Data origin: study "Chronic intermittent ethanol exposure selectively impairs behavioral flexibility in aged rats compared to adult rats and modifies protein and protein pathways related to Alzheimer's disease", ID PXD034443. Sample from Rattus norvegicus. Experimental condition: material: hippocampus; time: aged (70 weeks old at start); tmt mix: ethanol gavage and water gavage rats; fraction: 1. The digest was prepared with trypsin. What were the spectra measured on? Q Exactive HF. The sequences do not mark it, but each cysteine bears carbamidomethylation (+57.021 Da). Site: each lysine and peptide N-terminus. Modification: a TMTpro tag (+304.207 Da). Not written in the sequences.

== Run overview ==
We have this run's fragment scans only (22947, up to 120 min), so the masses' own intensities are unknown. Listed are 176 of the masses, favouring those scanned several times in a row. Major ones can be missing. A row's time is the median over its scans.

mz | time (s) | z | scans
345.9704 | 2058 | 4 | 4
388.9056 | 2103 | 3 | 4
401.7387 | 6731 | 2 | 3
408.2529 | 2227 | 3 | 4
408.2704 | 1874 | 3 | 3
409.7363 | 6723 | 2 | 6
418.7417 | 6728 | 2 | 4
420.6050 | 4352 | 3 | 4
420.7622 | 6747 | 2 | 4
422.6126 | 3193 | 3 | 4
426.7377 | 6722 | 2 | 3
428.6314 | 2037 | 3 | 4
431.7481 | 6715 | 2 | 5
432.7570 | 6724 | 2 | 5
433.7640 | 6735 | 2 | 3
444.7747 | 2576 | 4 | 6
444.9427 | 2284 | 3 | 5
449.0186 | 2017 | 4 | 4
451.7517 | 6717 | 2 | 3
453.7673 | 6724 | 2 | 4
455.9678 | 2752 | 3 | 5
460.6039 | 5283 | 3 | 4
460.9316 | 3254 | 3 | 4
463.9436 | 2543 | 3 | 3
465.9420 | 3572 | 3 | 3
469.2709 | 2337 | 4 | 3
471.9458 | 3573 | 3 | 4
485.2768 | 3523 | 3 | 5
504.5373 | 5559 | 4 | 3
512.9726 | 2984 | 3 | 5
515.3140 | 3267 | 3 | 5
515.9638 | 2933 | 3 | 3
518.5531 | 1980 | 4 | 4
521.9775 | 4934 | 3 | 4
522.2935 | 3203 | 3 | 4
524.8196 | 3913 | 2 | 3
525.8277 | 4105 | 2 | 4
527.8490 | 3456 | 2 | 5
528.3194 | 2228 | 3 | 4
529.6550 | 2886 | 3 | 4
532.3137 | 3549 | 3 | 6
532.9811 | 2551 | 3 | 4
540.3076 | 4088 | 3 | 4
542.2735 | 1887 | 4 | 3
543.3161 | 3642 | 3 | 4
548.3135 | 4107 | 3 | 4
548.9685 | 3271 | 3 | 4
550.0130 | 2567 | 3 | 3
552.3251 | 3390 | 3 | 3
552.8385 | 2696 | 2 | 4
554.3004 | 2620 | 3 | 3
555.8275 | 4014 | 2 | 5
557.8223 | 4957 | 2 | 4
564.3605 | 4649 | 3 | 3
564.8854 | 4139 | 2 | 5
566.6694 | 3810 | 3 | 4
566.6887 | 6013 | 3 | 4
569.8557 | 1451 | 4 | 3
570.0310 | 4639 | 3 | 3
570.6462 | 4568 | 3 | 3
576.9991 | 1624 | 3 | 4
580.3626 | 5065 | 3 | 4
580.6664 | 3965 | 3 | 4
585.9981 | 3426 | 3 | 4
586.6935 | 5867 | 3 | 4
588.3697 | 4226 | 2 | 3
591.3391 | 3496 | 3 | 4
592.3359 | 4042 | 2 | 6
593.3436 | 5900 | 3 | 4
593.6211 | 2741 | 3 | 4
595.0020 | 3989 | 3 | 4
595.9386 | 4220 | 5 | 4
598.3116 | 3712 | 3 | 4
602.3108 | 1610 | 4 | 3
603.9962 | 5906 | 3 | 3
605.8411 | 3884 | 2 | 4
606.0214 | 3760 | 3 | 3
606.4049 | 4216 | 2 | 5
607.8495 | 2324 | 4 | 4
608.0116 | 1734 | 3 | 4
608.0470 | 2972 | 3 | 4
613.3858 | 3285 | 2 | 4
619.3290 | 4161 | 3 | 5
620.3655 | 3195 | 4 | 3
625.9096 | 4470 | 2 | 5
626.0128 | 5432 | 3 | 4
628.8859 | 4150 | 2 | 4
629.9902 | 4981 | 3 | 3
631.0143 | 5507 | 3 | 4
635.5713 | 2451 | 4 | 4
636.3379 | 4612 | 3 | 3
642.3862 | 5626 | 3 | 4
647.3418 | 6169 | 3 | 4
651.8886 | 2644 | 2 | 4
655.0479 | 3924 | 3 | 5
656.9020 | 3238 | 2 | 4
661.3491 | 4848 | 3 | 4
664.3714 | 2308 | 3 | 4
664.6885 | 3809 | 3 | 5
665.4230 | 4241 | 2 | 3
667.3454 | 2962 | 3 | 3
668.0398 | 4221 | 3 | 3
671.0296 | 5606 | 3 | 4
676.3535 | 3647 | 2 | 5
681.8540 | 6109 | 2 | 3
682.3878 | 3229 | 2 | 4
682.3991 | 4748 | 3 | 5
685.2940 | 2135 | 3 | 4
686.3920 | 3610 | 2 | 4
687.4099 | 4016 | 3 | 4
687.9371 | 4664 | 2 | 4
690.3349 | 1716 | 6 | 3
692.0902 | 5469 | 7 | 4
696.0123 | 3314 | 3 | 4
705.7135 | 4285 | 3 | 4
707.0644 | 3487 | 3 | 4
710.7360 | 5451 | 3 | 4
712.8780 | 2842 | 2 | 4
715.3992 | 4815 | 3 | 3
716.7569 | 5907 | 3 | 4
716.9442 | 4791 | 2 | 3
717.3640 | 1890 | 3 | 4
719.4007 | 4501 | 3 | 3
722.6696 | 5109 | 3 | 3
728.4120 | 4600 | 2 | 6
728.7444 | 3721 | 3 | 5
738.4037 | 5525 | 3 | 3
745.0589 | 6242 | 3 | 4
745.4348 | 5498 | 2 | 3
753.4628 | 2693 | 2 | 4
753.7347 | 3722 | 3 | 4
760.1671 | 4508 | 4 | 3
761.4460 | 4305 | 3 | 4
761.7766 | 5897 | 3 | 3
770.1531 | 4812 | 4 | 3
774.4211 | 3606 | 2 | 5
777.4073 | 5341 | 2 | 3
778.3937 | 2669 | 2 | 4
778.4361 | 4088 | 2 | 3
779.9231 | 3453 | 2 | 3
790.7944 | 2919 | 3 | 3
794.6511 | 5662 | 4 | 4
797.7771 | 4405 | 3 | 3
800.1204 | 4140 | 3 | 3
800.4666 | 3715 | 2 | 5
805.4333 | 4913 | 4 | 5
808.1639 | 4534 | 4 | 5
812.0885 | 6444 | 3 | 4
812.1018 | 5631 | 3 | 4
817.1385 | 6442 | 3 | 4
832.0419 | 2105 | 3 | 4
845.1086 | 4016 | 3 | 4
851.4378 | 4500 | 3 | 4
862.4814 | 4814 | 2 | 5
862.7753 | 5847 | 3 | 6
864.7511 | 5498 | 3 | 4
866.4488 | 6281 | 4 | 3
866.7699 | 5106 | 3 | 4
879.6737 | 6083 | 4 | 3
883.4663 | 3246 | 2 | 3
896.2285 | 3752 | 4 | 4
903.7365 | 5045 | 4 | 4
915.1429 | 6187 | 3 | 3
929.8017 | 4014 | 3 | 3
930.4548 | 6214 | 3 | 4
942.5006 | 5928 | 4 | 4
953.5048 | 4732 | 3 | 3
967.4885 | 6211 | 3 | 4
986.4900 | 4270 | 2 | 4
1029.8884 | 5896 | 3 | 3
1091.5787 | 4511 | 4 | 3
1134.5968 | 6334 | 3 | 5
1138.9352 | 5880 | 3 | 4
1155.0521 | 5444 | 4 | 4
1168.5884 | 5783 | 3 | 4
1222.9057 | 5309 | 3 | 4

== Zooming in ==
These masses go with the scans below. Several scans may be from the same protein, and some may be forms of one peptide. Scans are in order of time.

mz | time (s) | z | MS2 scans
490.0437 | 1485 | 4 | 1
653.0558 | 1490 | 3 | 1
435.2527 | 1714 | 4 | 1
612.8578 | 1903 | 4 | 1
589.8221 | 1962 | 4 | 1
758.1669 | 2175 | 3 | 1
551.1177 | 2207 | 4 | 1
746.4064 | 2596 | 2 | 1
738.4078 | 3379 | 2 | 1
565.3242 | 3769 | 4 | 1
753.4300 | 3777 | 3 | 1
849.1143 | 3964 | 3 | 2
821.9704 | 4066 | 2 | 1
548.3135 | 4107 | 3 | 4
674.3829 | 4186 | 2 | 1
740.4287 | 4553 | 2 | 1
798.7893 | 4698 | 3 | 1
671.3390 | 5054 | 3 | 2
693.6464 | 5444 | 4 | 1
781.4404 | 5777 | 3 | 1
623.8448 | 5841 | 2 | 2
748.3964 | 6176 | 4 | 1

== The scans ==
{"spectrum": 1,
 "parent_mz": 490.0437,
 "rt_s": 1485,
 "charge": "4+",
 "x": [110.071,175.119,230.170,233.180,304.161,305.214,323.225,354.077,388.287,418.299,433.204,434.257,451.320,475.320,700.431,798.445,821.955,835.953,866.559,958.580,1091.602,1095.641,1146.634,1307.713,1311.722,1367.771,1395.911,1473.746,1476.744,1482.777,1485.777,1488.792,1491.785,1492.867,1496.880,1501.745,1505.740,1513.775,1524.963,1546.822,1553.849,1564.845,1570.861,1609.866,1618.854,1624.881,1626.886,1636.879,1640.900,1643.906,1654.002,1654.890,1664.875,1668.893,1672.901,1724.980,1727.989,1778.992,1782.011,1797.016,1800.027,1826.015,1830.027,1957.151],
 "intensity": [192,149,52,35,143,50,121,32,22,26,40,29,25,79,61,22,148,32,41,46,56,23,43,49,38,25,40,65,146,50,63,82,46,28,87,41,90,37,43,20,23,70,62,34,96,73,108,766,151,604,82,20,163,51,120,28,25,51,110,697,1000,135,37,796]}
Ion assignments: {"175.119": "y1", "304.161": "y2", "305.214": "cleaved tag", "433.204": "y3", "434.257": "b1", "866.559": "b2", "1091.602": "y6", "1395.911": "b4", "1524.963": "b5", "1654.002": "b6", "1957.151": "prec"}
Proposed sequence: EKPKEEER (prob. 0.90)

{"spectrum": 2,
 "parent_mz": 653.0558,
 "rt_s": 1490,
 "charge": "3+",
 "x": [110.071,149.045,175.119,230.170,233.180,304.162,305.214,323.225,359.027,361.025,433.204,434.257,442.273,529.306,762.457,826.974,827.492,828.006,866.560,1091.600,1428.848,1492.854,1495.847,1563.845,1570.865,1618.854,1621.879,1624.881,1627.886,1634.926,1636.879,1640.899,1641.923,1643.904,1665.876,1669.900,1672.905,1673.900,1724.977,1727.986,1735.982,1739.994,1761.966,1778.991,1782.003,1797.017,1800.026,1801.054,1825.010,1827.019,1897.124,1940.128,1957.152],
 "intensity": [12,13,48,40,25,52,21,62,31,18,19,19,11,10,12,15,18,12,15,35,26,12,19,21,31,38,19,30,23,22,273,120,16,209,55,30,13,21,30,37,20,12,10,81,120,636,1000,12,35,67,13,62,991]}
The same neutral mass as scan 1, in a different charge state and at about the same time. Shared peaks include that scan's b1, b2, y1, y2, y3 and y6.
Ion assignments: {"175.119": "y1", "304.162": "y2", "305.214": "cleaved tag", "433.204": "y3", "434.257": "b1", "762.457": "y7²⁺", "866.560": "b2", "1091.600": "y6", "1957.152": "prec"}
Proposed sequence: EKPKEEER (prob. 0.90)

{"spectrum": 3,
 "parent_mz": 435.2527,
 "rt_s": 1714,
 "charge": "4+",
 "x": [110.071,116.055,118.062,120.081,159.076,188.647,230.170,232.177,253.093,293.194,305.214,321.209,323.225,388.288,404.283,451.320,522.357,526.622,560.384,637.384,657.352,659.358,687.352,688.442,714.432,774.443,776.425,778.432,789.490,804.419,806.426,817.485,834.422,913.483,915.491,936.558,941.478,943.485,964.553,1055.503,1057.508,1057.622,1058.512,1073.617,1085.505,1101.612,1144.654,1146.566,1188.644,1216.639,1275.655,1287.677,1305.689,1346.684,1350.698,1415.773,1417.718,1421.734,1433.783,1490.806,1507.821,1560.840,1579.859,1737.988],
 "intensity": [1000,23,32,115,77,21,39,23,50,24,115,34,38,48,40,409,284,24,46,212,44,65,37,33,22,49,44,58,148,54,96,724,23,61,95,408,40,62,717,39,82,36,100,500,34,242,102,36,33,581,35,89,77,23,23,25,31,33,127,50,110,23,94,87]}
Ion assignments: {"110.071": "imm(H)", "120.081": "imm(F)", "253.093": "int(HD)", "305.214": "cleaved tag", "404.283": "b1", "451.320": "y1", "522.357": "y2", "560.384": "b2", "637.384": "y3", "688.442": "b3", "774.443": "y4", "789.490": "a4", "817.485": "b4", "936.558": "a5", "964.553": "b5", "1073.617": "a6", "1101.612": "b6", "1188.644": "a7", "1216.639": "b7", "1287.677": "b8", "1737.988": "prec"}
Proposed sequence: VRQEFHDAK (prob. 0.99)

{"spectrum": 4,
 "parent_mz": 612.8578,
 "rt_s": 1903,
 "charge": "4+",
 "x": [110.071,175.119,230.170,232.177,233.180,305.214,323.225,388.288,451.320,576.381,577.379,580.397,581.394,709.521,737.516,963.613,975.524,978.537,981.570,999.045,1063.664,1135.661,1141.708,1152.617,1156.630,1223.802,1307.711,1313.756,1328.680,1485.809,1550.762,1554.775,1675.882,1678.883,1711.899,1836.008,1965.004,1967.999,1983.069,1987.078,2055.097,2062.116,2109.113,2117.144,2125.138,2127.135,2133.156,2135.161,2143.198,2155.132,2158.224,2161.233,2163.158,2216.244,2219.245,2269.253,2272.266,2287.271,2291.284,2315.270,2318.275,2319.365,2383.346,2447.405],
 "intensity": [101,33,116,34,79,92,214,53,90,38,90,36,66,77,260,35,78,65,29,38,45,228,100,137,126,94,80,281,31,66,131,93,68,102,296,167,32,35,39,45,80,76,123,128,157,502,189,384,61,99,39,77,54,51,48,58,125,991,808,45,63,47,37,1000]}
Ion assignments: {"305.214": "cleaved tag", "451.320": "y1", "709.521": "a1", "737.516": "b1", "963.613": "b3", "1135.661": "b5", "1141.708": "y4", "1307.711": "b7", "1313.756": "y6", "1485.809": "y8", "1711.899": "y10"}
Proposed sequence: KPEGDGDKEEK (prob. 0.99)

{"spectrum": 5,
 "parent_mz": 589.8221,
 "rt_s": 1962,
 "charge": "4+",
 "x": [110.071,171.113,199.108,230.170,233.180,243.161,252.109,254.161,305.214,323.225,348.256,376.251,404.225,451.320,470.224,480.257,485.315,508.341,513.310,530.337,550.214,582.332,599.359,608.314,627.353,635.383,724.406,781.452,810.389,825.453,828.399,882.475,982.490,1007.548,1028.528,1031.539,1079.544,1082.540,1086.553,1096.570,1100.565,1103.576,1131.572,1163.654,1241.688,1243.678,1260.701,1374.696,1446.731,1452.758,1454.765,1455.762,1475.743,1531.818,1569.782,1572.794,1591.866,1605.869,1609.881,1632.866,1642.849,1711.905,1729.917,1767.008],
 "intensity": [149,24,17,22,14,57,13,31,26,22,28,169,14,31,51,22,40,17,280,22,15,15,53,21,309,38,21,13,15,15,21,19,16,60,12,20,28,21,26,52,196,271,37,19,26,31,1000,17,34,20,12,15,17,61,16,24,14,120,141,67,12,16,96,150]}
Ion assignments: -
Proposed sequence: no peptide assigned

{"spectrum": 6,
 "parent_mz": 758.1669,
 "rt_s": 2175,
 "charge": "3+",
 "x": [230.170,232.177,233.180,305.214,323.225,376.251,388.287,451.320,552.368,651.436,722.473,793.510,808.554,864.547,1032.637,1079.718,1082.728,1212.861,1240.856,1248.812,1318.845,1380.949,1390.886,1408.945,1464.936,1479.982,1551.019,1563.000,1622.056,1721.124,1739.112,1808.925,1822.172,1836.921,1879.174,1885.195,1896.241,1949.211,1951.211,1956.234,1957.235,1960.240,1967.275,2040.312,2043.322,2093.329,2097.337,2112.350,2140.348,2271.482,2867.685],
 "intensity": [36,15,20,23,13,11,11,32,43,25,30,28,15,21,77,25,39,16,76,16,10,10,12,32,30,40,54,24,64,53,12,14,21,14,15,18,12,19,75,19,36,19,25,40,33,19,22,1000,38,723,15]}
Ion assignments: {"305.214": "cleaved tag", "376.251": "b1", "451.320": "y1", "552.368": "y2", "651.436": "y3", "722.473": "y4", "793.510": "y5", "808.554": "b2", "864.547": "y6", "1032.637": "y8", "1212.861": "a3", "1240.856": "b3", "1380.949": "a5", "1408.945": "b5", "1464.936": "y9", "1479.982": "b6", "1551.019": "b7", "1622.056": "b8", "1721.124": "b9", "1822.172": "b10"}
Proposed sequence: AKKPAAAAVTK (prob. 0.99)

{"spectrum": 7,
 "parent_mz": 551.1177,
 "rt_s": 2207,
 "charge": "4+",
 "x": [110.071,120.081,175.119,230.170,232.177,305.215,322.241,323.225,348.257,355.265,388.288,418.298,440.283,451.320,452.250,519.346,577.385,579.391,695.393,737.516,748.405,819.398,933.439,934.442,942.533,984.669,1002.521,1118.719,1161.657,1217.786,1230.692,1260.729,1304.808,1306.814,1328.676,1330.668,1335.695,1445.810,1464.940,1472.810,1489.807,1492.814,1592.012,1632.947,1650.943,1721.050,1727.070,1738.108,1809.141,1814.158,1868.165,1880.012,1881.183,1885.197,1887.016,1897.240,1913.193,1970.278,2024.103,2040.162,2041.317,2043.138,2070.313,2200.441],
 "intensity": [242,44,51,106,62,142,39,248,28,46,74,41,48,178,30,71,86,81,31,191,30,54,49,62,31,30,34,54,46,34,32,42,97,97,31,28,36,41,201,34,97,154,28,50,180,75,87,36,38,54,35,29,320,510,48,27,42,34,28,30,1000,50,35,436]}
Ion assignments: {"305.215": "cleaved tag", "451.320": "y1", "737.516": "b1", "984.669": "y3", "1118.719": "b6", "1217.786": "b7", "1464.940": "y9"}
Proposed sequence: KPAAAAVTKK (prob. 0.90)

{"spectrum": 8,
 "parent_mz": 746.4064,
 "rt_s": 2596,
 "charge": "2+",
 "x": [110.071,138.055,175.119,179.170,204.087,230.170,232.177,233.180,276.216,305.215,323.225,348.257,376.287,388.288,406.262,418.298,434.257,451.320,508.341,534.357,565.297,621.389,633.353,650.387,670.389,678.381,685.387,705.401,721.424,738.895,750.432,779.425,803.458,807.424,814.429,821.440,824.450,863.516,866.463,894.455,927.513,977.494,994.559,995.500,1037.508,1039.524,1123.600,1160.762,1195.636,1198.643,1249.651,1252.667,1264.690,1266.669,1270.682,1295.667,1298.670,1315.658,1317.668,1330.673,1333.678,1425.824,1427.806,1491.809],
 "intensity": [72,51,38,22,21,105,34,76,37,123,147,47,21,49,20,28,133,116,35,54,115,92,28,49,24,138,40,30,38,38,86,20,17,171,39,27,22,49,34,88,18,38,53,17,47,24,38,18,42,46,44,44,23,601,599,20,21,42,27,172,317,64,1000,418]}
Ion assignments: {"305.215": "cleaved tag", "406.262": "a1", "434.257": "b1", "451.320": "y1", "534.357": "y2-CH4SO", "565.297": "b2", "621.389": "y3-CH4SO", "650.387": "a3", "678.381": "b3", "685.387": "y3", "750.432": "y4-CH4SO", "779.425": "a4", "807.424": "b4", "814.429": "y4", "863.516": "y5-CH4SO", "866.463": "a5", "894.455": "b5", "927.513": "y5", "977.494": "b6-CH4SO", "994.559": "y6-CH4SO", "1491.809": "prec"}
Proposed sequence: EMIESM(ox)K (prob. 0.99)

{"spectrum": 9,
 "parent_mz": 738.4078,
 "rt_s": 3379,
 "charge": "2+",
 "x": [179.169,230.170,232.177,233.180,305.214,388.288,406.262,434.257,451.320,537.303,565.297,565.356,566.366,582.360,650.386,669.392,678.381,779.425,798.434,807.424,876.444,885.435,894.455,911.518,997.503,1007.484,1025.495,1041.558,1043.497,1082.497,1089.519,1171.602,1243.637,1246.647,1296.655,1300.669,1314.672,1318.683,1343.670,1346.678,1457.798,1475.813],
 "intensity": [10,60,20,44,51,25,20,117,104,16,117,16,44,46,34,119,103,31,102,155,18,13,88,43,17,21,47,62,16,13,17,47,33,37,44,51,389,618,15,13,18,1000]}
Compared with scan 8, the neutral mass is about 16.00 Da lighter. Shared peaks include scan 8's b1, b2, b3, b4, b5 and y1. Shifted by that mass: that scan's y3 to 669.392, y4 to 798.434, y5 to 911.518.
Ion assignments: {"305.214": "cleaved tag", "406.262": "a1", "434.257": "b1", "451.320": "y1", "537.303": "a2", "565.297": "b2", "582.360": "y2", "650.386": "a3", "669.392": "y3", "678.381": "b3", "779.425": "a4", "798.434": "y4", "807.424": "b4", "876.444": "b5-H2O", "894.455": "b5", "911.518": "y5", "997.503": "a6", "1007.484": "b6-H2O", "1025.495": "b6", "1475.813": "prec"}
Proposed sequence: EMIESMK (prob. 0.99)

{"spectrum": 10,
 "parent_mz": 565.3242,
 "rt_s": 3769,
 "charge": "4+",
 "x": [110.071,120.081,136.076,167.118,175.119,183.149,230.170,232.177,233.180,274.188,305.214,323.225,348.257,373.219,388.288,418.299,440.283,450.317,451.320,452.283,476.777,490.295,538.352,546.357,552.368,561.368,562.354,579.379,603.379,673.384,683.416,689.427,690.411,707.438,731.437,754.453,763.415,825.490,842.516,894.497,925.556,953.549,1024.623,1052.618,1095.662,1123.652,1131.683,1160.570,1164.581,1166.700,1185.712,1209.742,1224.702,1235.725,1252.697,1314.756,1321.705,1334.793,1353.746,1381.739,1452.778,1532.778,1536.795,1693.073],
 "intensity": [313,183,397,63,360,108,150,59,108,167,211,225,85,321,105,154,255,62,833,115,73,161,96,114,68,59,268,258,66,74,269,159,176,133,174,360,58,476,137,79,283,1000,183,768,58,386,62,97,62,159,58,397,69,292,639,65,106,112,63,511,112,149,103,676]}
Ion assignments: {"110.071": "imm(H)", "305.214": "cleaved tag", "418.299": "b1", "451.320": "y1", "546.357": "b2", "561.368": "y2-H2O", "562.354": "y2-NH3", "579.379": "y2", "683.416": "b3", "689.427": "y3-H2O", "690.411": "y3-NH3", "707.438": "y3", "754.453": "b4", "825.490": "b5", "925.556": "a6", "953.549": "b6", "1024.623": "a7", "1052.618": "b7", "1095.662": "a8", "1123.652": "b8", "1224.702": "a9", "1252.697": "b9", "1353.746": "a10", "1381.739": "b10", "1452.778": "b11"}
Proposed sequence: LQHAAQVAEEAVQQK (prob. 0.99)

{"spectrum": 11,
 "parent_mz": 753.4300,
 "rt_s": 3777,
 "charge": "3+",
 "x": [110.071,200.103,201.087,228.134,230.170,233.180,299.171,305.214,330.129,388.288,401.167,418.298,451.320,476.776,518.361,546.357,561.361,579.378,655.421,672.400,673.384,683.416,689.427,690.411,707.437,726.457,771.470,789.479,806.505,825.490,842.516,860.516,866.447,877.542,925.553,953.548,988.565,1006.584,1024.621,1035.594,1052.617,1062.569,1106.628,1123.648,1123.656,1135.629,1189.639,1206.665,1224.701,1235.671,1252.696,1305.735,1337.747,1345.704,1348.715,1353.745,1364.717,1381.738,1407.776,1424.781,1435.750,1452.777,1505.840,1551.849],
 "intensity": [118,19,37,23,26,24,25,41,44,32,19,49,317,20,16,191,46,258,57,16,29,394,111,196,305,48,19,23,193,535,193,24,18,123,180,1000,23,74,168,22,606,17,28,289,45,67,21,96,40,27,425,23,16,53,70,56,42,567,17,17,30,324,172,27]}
Same neutral mass as scan 10, at another charge and at about the same time. The peaks in common include that scan's b7, b8, b9, b10, b11, y1, y2 and y3.
Ion assignments: {"110.071": "imm(H)", "200.103": "int(AQ)", "201.087": "int(AE)", "228.134": "int(QV)", "299.171": "int(AQV)", "305.214": "cleaved tag", "330.129": "int(AEE)", "401.167": "int(AEEA)", "418.298": "b1", "451.320": "y1", "518.361": "a2", "546.357": "b2", "579.378": "y2", "655.421": "a3", "683.416": "b3", "689.427": "y3-H2O", "690.411": "y3-NH3", "707.437": "y3", "789.479": "y4-NH3", "806.505": "y4", "825.490": "b5", "860.516": "y5-NH3", "877.542": "y5", "925.553": "a6", "953.548": "b6", "988.565": "y6-H2O", "1006.584": "y6", "1024.621": "a7", "1035.594": "b7-NH3", "1052.617": "b7", "1106.628": "b8-NH3", "1123.656": "b8", "1135.629": "y7", "1189.639": "y8-NH3", "1206.665": "y8", "1224.701": "a9", "1235.671": "b9-NH3", "1252.696": "b9", "1305.735": "y9", "1353.745": "a10", "1364.717": "b10-NH3", "1381.738": "b10", "1424.781": "a11", "1435.750": "b11-NH3", "1452.777": "b11", "1551.849": "b12"}
Proposed sequence: LQHAAQVAEEAVQQK (prob. 0.99)

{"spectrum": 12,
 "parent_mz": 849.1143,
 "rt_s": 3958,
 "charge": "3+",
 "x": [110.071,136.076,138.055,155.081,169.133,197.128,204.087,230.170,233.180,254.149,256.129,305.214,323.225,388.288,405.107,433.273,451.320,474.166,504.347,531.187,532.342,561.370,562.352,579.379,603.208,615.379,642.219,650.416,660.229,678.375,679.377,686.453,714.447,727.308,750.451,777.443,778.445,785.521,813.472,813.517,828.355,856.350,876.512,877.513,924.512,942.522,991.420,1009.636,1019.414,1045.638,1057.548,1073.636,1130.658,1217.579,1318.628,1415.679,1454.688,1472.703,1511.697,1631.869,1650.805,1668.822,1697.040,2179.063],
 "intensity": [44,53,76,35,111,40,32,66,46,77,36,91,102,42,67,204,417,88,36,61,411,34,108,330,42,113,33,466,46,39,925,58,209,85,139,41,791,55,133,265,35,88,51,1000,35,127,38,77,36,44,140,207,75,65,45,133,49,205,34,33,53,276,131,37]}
Ion assignments: {"136.076": "imm(Y)", "155.081": "int(GP)", "169.133": "int(VP-CO)", "197.128": "int(VP)", "254.149": "int(PVG)", "256.129": "int(GPT)", "305.214": "cleaved tag", "405.107": "int(CDE)", "433.273": "b1", "451.320": "y1", "474.166": "int(PTCD)", "504.347": "a2", "532.342": "b2", "561.370": "y2-H2O", "562.352": "y2-NH3", "579.379": "y2", "603.208": "int(PTCDE)", "615.379": "b3-CH4SO", "650.416": "y3", "679.377": "b3", "714.447": "b4-CH4SO", "750.451": "a4", "778.445": "b4", "813.472": "y4", "813.517": "b5-CH4SO", "877.513": "b5", "924.512": "y5-H2O", "942.522": "y5", "1009.636": "b7-CH4SO", "1045.638": "a7", "1057.548": "y6", "1073.636": "b7", "1130.658": "b8", "1217.579": "y7", "1318.628": "y8", "1415.679": "y9", "1454.688": "y10-H2O", "1472.703": "y10", "1650.805": "y12-H2O", "1668.822": "y12"}
Proposed sequence: QVM(ox)VVPVGPTCDEYAQK (prob. 0.99)

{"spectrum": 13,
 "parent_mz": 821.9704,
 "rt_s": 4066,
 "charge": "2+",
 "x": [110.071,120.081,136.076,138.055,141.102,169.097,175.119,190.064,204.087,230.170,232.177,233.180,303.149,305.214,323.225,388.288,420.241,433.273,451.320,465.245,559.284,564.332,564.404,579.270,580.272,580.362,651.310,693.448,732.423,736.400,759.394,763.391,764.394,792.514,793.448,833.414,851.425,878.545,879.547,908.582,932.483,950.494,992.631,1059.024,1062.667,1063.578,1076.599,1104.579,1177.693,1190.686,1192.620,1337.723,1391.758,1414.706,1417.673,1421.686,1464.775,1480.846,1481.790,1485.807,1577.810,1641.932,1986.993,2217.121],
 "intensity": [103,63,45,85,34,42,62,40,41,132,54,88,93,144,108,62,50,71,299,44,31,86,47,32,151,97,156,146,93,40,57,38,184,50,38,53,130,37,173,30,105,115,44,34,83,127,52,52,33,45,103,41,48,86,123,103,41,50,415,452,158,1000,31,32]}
Ion assignments: {"305.214": "cleaved tag", "451.320": "y1", "465.245": "b1", "580.272": "b2", "580.362": "y2", "651.310": "b3", "693.448": "y3", "736.400": "a4", "764.394": "b4", "792.514": "y4", "833.414": "b5-H2O", "851.425": "b5", "879.547": "y5", "932.483": "b6-H2O", "950.494": "b6", "992.631": "y6", "1063.578": "b7", "1192.620": "b8"}
Proposed sequence: CDAISVLEK (prob. 0.99)

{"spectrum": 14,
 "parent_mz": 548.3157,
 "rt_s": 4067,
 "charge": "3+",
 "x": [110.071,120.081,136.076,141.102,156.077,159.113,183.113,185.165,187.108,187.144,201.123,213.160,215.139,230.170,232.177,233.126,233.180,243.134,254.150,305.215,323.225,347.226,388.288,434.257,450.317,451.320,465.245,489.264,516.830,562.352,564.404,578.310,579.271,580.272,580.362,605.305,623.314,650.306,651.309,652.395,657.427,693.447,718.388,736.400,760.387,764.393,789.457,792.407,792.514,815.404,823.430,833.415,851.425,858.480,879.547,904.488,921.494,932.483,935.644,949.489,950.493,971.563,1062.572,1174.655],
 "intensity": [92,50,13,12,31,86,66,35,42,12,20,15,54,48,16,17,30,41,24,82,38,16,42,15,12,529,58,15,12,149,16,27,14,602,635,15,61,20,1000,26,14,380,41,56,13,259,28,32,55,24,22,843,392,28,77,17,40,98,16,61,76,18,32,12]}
Same neutral mass as scan 13, in a different charge state and at about the same time. Shared peaks include scan 13's b4, b5, b6, y1, y2, y3, y4 and y5.
Ion assignments: {"159.113": "int(SV-CO)", "183.113": "int(IS-H2O)", "185.165": "int(VL-CO)", "187.108": "int(SV)", "201.123": "int(IS)", "213.160": "int(VL)", "215.139": "int(LE-CO)", "243.134": "int(LE)", "305.215": "cleaved tag", "347.226": "y3²⁺", "451.320": "y1", "465.245": "b1", "562.352": "y2-H2O", "580.272": "b2", "580.362": "y2", "623.314": "a3", "651.309": "b3", "693.447": "y3", "736.400": "a4", "764.393": "b4", "792.514": "y4", "823.430": "a5", "833.415": "b5-H2O", "851.425": "b5", "879.547": "y5", "932.483": "b6-H2O", "950.493": "b6"}
Proposed sequence: CDAISVLEK (prob. 0.99)

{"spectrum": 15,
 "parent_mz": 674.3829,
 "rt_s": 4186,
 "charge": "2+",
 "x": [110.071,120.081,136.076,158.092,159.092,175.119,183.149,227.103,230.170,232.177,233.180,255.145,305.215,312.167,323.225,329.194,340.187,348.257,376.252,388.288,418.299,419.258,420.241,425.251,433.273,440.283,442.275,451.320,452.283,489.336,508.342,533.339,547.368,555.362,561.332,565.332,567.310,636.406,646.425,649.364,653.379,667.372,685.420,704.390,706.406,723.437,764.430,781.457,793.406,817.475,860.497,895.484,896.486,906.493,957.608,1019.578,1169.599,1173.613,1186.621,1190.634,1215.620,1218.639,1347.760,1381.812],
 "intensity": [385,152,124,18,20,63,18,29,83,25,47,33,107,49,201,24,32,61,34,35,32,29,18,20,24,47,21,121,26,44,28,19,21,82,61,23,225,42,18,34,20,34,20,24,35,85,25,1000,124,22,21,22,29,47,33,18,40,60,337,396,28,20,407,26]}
Ion assignments: {"120.081": "imm(F)", "158.092": "y1-NH3", "175.119": "y1", "255.145": "y2-NH3", "305.215": "cleaved tag", "312.167": "y3-NH3", "329.194": "y3", "340.187": "int(PEI)", "425.251": "y4-NH3", "442.275": "y4", "452.283": "b1", "555.362": "y5", "567.310": "b2", "667.372": "y6-NH3", "764.430": "y7-NH3", "781.457": "y7", "793.406": "b4", "896.486": "y8", "906.493": "b5", "1019.578": "b6", "1347.760": "prec"}
Proposed sequence: FDPEIIGPR (prob. 0.99)

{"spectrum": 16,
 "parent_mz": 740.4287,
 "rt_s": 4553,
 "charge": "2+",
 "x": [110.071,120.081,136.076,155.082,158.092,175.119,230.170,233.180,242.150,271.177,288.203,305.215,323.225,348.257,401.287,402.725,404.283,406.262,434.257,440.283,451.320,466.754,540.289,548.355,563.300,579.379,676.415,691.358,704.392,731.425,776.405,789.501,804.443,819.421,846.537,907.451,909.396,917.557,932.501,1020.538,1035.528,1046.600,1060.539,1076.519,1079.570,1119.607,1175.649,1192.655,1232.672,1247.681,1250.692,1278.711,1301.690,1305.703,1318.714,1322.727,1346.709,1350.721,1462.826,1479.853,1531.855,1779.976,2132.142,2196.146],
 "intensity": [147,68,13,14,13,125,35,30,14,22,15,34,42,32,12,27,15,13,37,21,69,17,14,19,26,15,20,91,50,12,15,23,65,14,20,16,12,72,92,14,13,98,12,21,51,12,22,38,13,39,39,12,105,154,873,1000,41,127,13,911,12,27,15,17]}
Ion assignments: {"120.081": "imm(F)", "158.092": "y1-NH3", "175.119": "y1", "271.177": "y2-NH3", "288.203": "y2", "305.215": "cleaved tag", "401.287": "y3", "406.262": "a1", "434.257": "b1", "548.355": "y4", "563.300": "b2", "676.415": "y5", "691.358": "b3", "731.425": "prec-H2O²⁺", "789.501": "y6", "804.443": "b4", "917.557": "y7", "932.501": "b5", "1046.600": "y8", "1079.570": "b6", "1192.655": "b7", "1479.853": "prec"}
Proposed sequence: EEQLQFLIR (prob. 0.99)

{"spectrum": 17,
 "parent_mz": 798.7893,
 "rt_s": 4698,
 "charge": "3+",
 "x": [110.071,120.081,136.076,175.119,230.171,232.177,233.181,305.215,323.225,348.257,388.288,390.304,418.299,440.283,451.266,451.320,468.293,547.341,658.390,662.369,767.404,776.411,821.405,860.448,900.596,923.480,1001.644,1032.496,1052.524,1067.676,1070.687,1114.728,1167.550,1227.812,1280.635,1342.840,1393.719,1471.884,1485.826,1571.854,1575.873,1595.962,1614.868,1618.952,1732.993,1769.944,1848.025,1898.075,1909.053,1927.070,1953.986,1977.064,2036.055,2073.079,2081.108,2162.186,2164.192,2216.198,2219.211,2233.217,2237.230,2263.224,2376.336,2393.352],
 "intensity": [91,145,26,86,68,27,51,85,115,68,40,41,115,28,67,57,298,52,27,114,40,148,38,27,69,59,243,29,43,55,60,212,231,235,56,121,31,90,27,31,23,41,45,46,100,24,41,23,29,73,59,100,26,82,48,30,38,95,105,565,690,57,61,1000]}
Ion assignments: {"120.081": "imm(F)", "175.119": "y1", "305.215": "cleaved tag", "390.304": "a1", "418.299": "b1", "451.266": "y4-NH3", "468.293": "y4", "547.341": "b2", "662.369": "b3", "776.411": "b4", "900.596": "y5", "923.480": "b5", "1001.644": "y6", "1052.524": "b6", "1114.728": "y7", "1167.550": "b7", "1227.812": "y8", "1280.635": "b8", "1342.840": "y9", "1393.719": "b9", "1471.884": "y10", "1618.952": "y11", "1732.993": "y12", "1848.025": "y13", "1909.053": "b11-H2O", "1927.070": "b11", "1977.064": "y14"}
Proposed sequence: IEDNFEDIITKPPVR (prob. 0.99)

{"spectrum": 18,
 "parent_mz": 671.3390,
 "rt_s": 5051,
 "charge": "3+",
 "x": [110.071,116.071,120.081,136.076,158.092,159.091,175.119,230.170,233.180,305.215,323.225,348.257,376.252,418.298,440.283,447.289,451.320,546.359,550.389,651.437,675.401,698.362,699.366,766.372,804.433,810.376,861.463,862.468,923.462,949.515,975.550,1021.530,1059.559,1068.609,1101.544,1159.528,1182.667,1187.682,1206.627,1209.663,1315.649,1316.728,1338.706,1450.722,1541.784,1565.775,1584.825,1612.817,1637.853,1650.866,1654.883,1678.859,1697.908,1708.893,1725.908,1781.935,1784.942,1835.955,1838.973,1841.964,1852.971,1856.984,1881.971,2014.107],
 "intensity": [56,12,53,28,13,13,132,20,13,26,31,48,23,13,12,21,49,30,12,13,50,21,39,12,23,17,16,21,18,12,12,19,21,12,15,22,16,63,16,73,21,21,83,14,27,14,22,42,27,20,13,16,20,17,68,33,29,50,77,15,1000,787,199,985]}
Ion assignments: -
Proposed sequence: no reliable match

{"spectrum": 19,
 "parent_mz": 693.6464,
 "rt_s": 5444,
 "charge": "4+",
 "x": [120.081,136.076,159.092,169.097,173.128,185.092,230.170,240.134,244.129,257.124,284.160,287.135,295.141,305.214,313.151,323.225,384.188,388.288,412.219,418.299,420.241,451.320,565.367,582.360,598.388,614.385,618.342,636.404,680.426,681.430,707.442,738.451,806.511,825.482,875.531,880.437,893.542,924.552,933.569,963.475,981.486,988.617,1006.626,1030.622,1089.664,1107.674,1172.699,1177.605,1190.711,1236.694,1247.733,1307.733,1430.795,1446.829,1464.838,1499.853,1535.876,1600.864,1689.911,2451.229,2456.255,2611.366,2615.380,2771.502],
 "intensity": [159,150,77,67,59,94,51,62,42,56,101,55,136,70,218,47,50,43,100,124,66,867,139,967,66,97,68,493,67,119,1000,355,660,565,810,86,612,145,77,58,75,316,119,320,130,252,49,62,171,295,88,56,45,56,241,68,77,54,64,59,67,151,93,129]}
Ion assignments: {"120.081": "imm(F)", "169.097": "int(AP)", "185.092": "int(PS)", "240.134": "int(AAP)", "244.129": "int(VSG)", "257.124": "int(GQA)", "287.135": "int(TGQ)", "295.141": "int(PSQ-H2O)", "305.214": "cleaved tag", "313.151": "int(PSQ)", "384.188": "int(APSQ)", "412.219": "int(PSQV)", "418.299": "b1", "451.320": "y1", "565.367": "b2", "582.360": "y2", "636.404": "b3", "681.430": "y3", "707.442": "b4", "738.451": "y4", "806.511": "b5", "825.482": "y5", "875.531": "b6-H2O", "893.542": "b6", "924.552": "y6", "988.617": "b7-H2O", "1006.626": "b7", "1089.664": "b8-H2O", "1107.674": "b8", "1190.711": "b9-H2O", "1236.694": "y9", "1247.733": "b10-H2O", "1307.733": "y10", "1446.829": "b12-H2O", "1464.838": "b12", "1535.876": "b13"}
Proposed sequence: LFAAVSITTGQAAPSQVSGVMK (prob. 0.99)
Probably mixed in: DPTFDTITYEWAPPGVTQK (4+, m/z 694.37): b3 618.342, y3 680.426, b5 880.437, y6 933.569, b6 981.486, y7 1030.622

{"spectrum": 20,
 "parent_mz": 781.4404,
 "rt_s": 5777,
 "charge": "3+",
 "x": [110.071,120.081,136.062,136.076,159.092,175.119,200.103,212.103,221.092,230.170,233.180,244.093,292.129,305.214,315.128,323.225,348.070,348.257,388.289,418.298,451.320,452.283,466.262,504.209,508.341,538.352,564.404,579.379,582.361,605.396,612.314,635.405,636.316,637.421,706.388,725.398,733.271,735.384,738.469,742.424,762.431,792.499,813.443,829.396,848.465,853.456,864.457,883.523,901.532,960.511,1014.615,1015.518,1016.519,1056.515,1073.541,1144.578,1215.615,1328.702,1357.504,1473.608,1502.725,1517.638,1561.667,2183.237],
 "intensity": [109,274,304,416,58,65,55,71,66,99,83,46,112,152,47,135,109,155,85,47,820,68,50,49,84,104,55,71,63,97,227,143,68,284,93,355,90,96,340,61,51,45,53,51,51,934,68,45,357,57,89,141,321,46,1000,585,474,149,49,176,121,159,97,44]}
Ion assignments: {"120.081": "imm(F)", "136.076": "imm(Y)", "200.103": "int(GAA)", "221.092": "int(YG)", "292.129": "int(QY)", "305.214": "cleaved tag", "451.320": "y1", "452.283": "b1", "612.314": "b2", "637.421": "y3", "725.398": "b3", "738.469": "y4", "853.456": "b4", "883.523": "y5-H2O", "901.532": "y5", "1014.615": "y6", "1016.519": "b5", "1056.515": "b6-NH3", "1073.541": "b6", "1144.578": "b7", "1215.615": "b8", "1328.702": "b9"}
Proposed sequence: FCLQYGAALIYTSVK (prob. 0.99)

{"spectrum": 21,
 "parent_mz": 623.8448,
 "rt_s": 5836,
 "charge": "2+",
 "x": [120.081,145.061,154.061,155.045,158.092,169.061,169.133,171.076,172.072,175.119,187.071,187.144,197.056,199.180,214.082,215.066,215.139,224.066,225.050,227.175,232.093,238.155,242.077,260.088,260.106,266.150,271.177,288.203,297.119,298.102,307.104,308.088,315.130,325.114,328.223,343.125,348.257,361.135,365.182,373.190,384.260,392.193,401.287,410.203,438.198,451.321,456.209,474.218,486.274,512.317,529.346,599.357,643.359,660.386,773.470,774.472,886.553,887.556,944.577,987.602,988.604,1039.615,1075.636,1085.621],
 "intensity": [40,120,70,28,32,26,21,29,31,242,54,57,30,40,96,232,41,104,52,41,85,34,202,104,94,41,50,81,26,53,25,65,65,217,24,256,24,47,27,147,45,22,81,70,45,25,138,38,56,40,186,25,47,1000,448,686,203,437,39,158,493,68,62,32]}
Ion assignments: -
Proposed sequence: no confident match

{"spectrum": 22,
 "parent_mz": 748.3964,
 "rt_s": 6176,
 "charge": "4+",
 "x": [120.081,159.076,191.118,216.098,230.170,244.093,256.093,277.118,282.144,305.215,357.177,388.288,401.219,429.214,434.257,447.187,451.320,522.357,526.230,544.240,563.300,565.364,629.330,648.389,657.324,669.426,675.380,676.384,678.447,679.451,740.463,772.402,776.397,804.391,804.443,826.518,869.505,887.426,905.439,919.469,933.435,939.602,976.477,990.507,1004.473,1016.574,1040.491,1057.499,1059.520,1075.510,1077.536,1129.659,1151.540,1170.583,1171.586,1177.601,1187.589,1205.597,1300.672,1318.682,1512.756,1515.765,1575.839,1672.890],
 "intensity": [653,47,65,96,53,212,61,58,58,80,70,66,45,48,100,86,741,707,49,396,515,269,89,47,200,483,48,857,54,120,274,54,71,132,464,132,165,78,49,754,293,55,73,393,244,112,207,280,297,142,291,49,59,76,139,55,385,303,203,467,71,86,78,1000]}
Ion assignments: {"120.081": "imm(F)", "159.076": "int(AS)", "216.098": "int(SQ)", "244.093": "int(QD)", "277.118": "int(FE)", "282.144": "int(PPS)", "305.215": "cleaved tag", "357.177": "int(IQD)", "429.214": "int(PPSF)", "434.257": "b1", "447.187": "int(PSFD)", "451.320": "y1", "522.357": "y2", "544.240": "int(PPSFD)", "563.300": "b2", "648.389": "a3", "657.324": "int(PPSFDL)", "669.426": "y3", "676.384": "b3", "740.463": "y4", "804.443": "b4", "869.505": "y5", "919.469": "b5", "990.507": "b6", "1016.574": "y6", "1059.520": "b7-H2O", "1077.536": "b7", "1129.659": "y7", "1177.601": "a8", "1187.589": "b8-H2O", "1205.597": "b8", "1300.672": "b9-H2O", "1318.682": "b9", "1575.839": "y11", "1672.890": "y12"}
Proposed sequence: EEIQDASQLPPSFDLFEAFAK (prob. 0.99)

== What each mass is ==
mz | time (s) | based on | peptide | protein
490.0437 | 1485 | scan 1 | EKPKEEER | Srrt
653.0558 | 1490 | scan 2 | EKPKEEER | Srrt
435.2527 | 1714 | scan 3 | VRQEFHDAK | Tars1
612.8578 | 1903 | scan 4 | KPEGDGDKEEK | Srrt
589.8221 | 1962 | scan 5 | unassigned | -
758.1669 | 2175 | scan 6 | AKKPAAAAVTK | a variant or close relative of H1-4
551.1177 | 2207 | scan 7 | KPAAAAVTKK | a variant or close relative of H1-4
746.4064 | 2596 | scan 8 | EMIESM(ox)K | Nnt
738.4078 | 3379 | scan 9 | EMIESMK | Nnt
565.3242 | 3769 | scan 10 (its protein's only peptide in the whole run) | LQHAAQVAEEAVQQK | Ccdc177 (rests on one peptide)
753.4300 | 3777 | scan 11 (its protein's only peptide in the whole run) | LQHAAQVAEEAVQQK | Ccdc177 (rests on one peptide)
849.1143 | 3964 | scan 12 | QVM(ox)VVPVGPTCDEYAQK | Tars1
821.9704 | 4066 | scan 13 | CDAISVLEK | Dync1li1
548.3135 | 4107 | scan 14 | CDAISVLEK | Dync1li1
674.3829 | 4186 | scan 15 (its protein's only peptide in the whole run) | FDPEIIGPR | Atp7b (rests on one peptide)
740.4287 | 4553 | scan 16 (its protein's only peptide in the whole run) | EEQLQFLIR | Cds1 (rests on one peptide)
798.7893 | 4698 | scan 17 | IEDNFEDIITKPPVR | Dync1li1
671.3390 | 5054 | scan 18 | unassigned | -
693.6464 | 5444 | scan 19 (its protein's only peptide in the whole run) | LFAAVSITTGQAAPSQVSGVMK | Epha7 (rests on one peptide)
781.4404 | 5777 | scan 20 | FCLQYGAALIYTSVK | Dync1li1 (or a close relative)
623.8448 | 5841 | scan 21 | unassigned | -
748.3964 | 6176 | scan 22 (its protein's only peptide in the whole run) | EEIQDASQLPPSFDLFEAFAK | Smyd3 (rests on one peptide)

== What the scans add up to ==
- Scans 1, 2 and 4: 2 peptides of Arsenite-resistance protein 2 (Srrt, A0A8I6AM26). These scans cover residues 327-337 and 393-400 of its 874 residues.
- Scans 3 and 12: 2 peptides of threonine--tRNA ligase (Tars1, A0A0G2K9V6). These scans cover residues 619-644 of its 731 residues.
- Scans 6 and 7: 2 peptides of Histone H1.4 (H1-4, P15865) or of its close relatives.
- Scans 13, 14, 17 and 20: 3 peptides of Cytoplasmic dynein 1 light intermediate chain 1 (Dync1li1, Q9QXU8). These scans cover residues 247-255, 274-288 and 345-359 of its 523 residues. 1 of the peptides could also come from a close relative.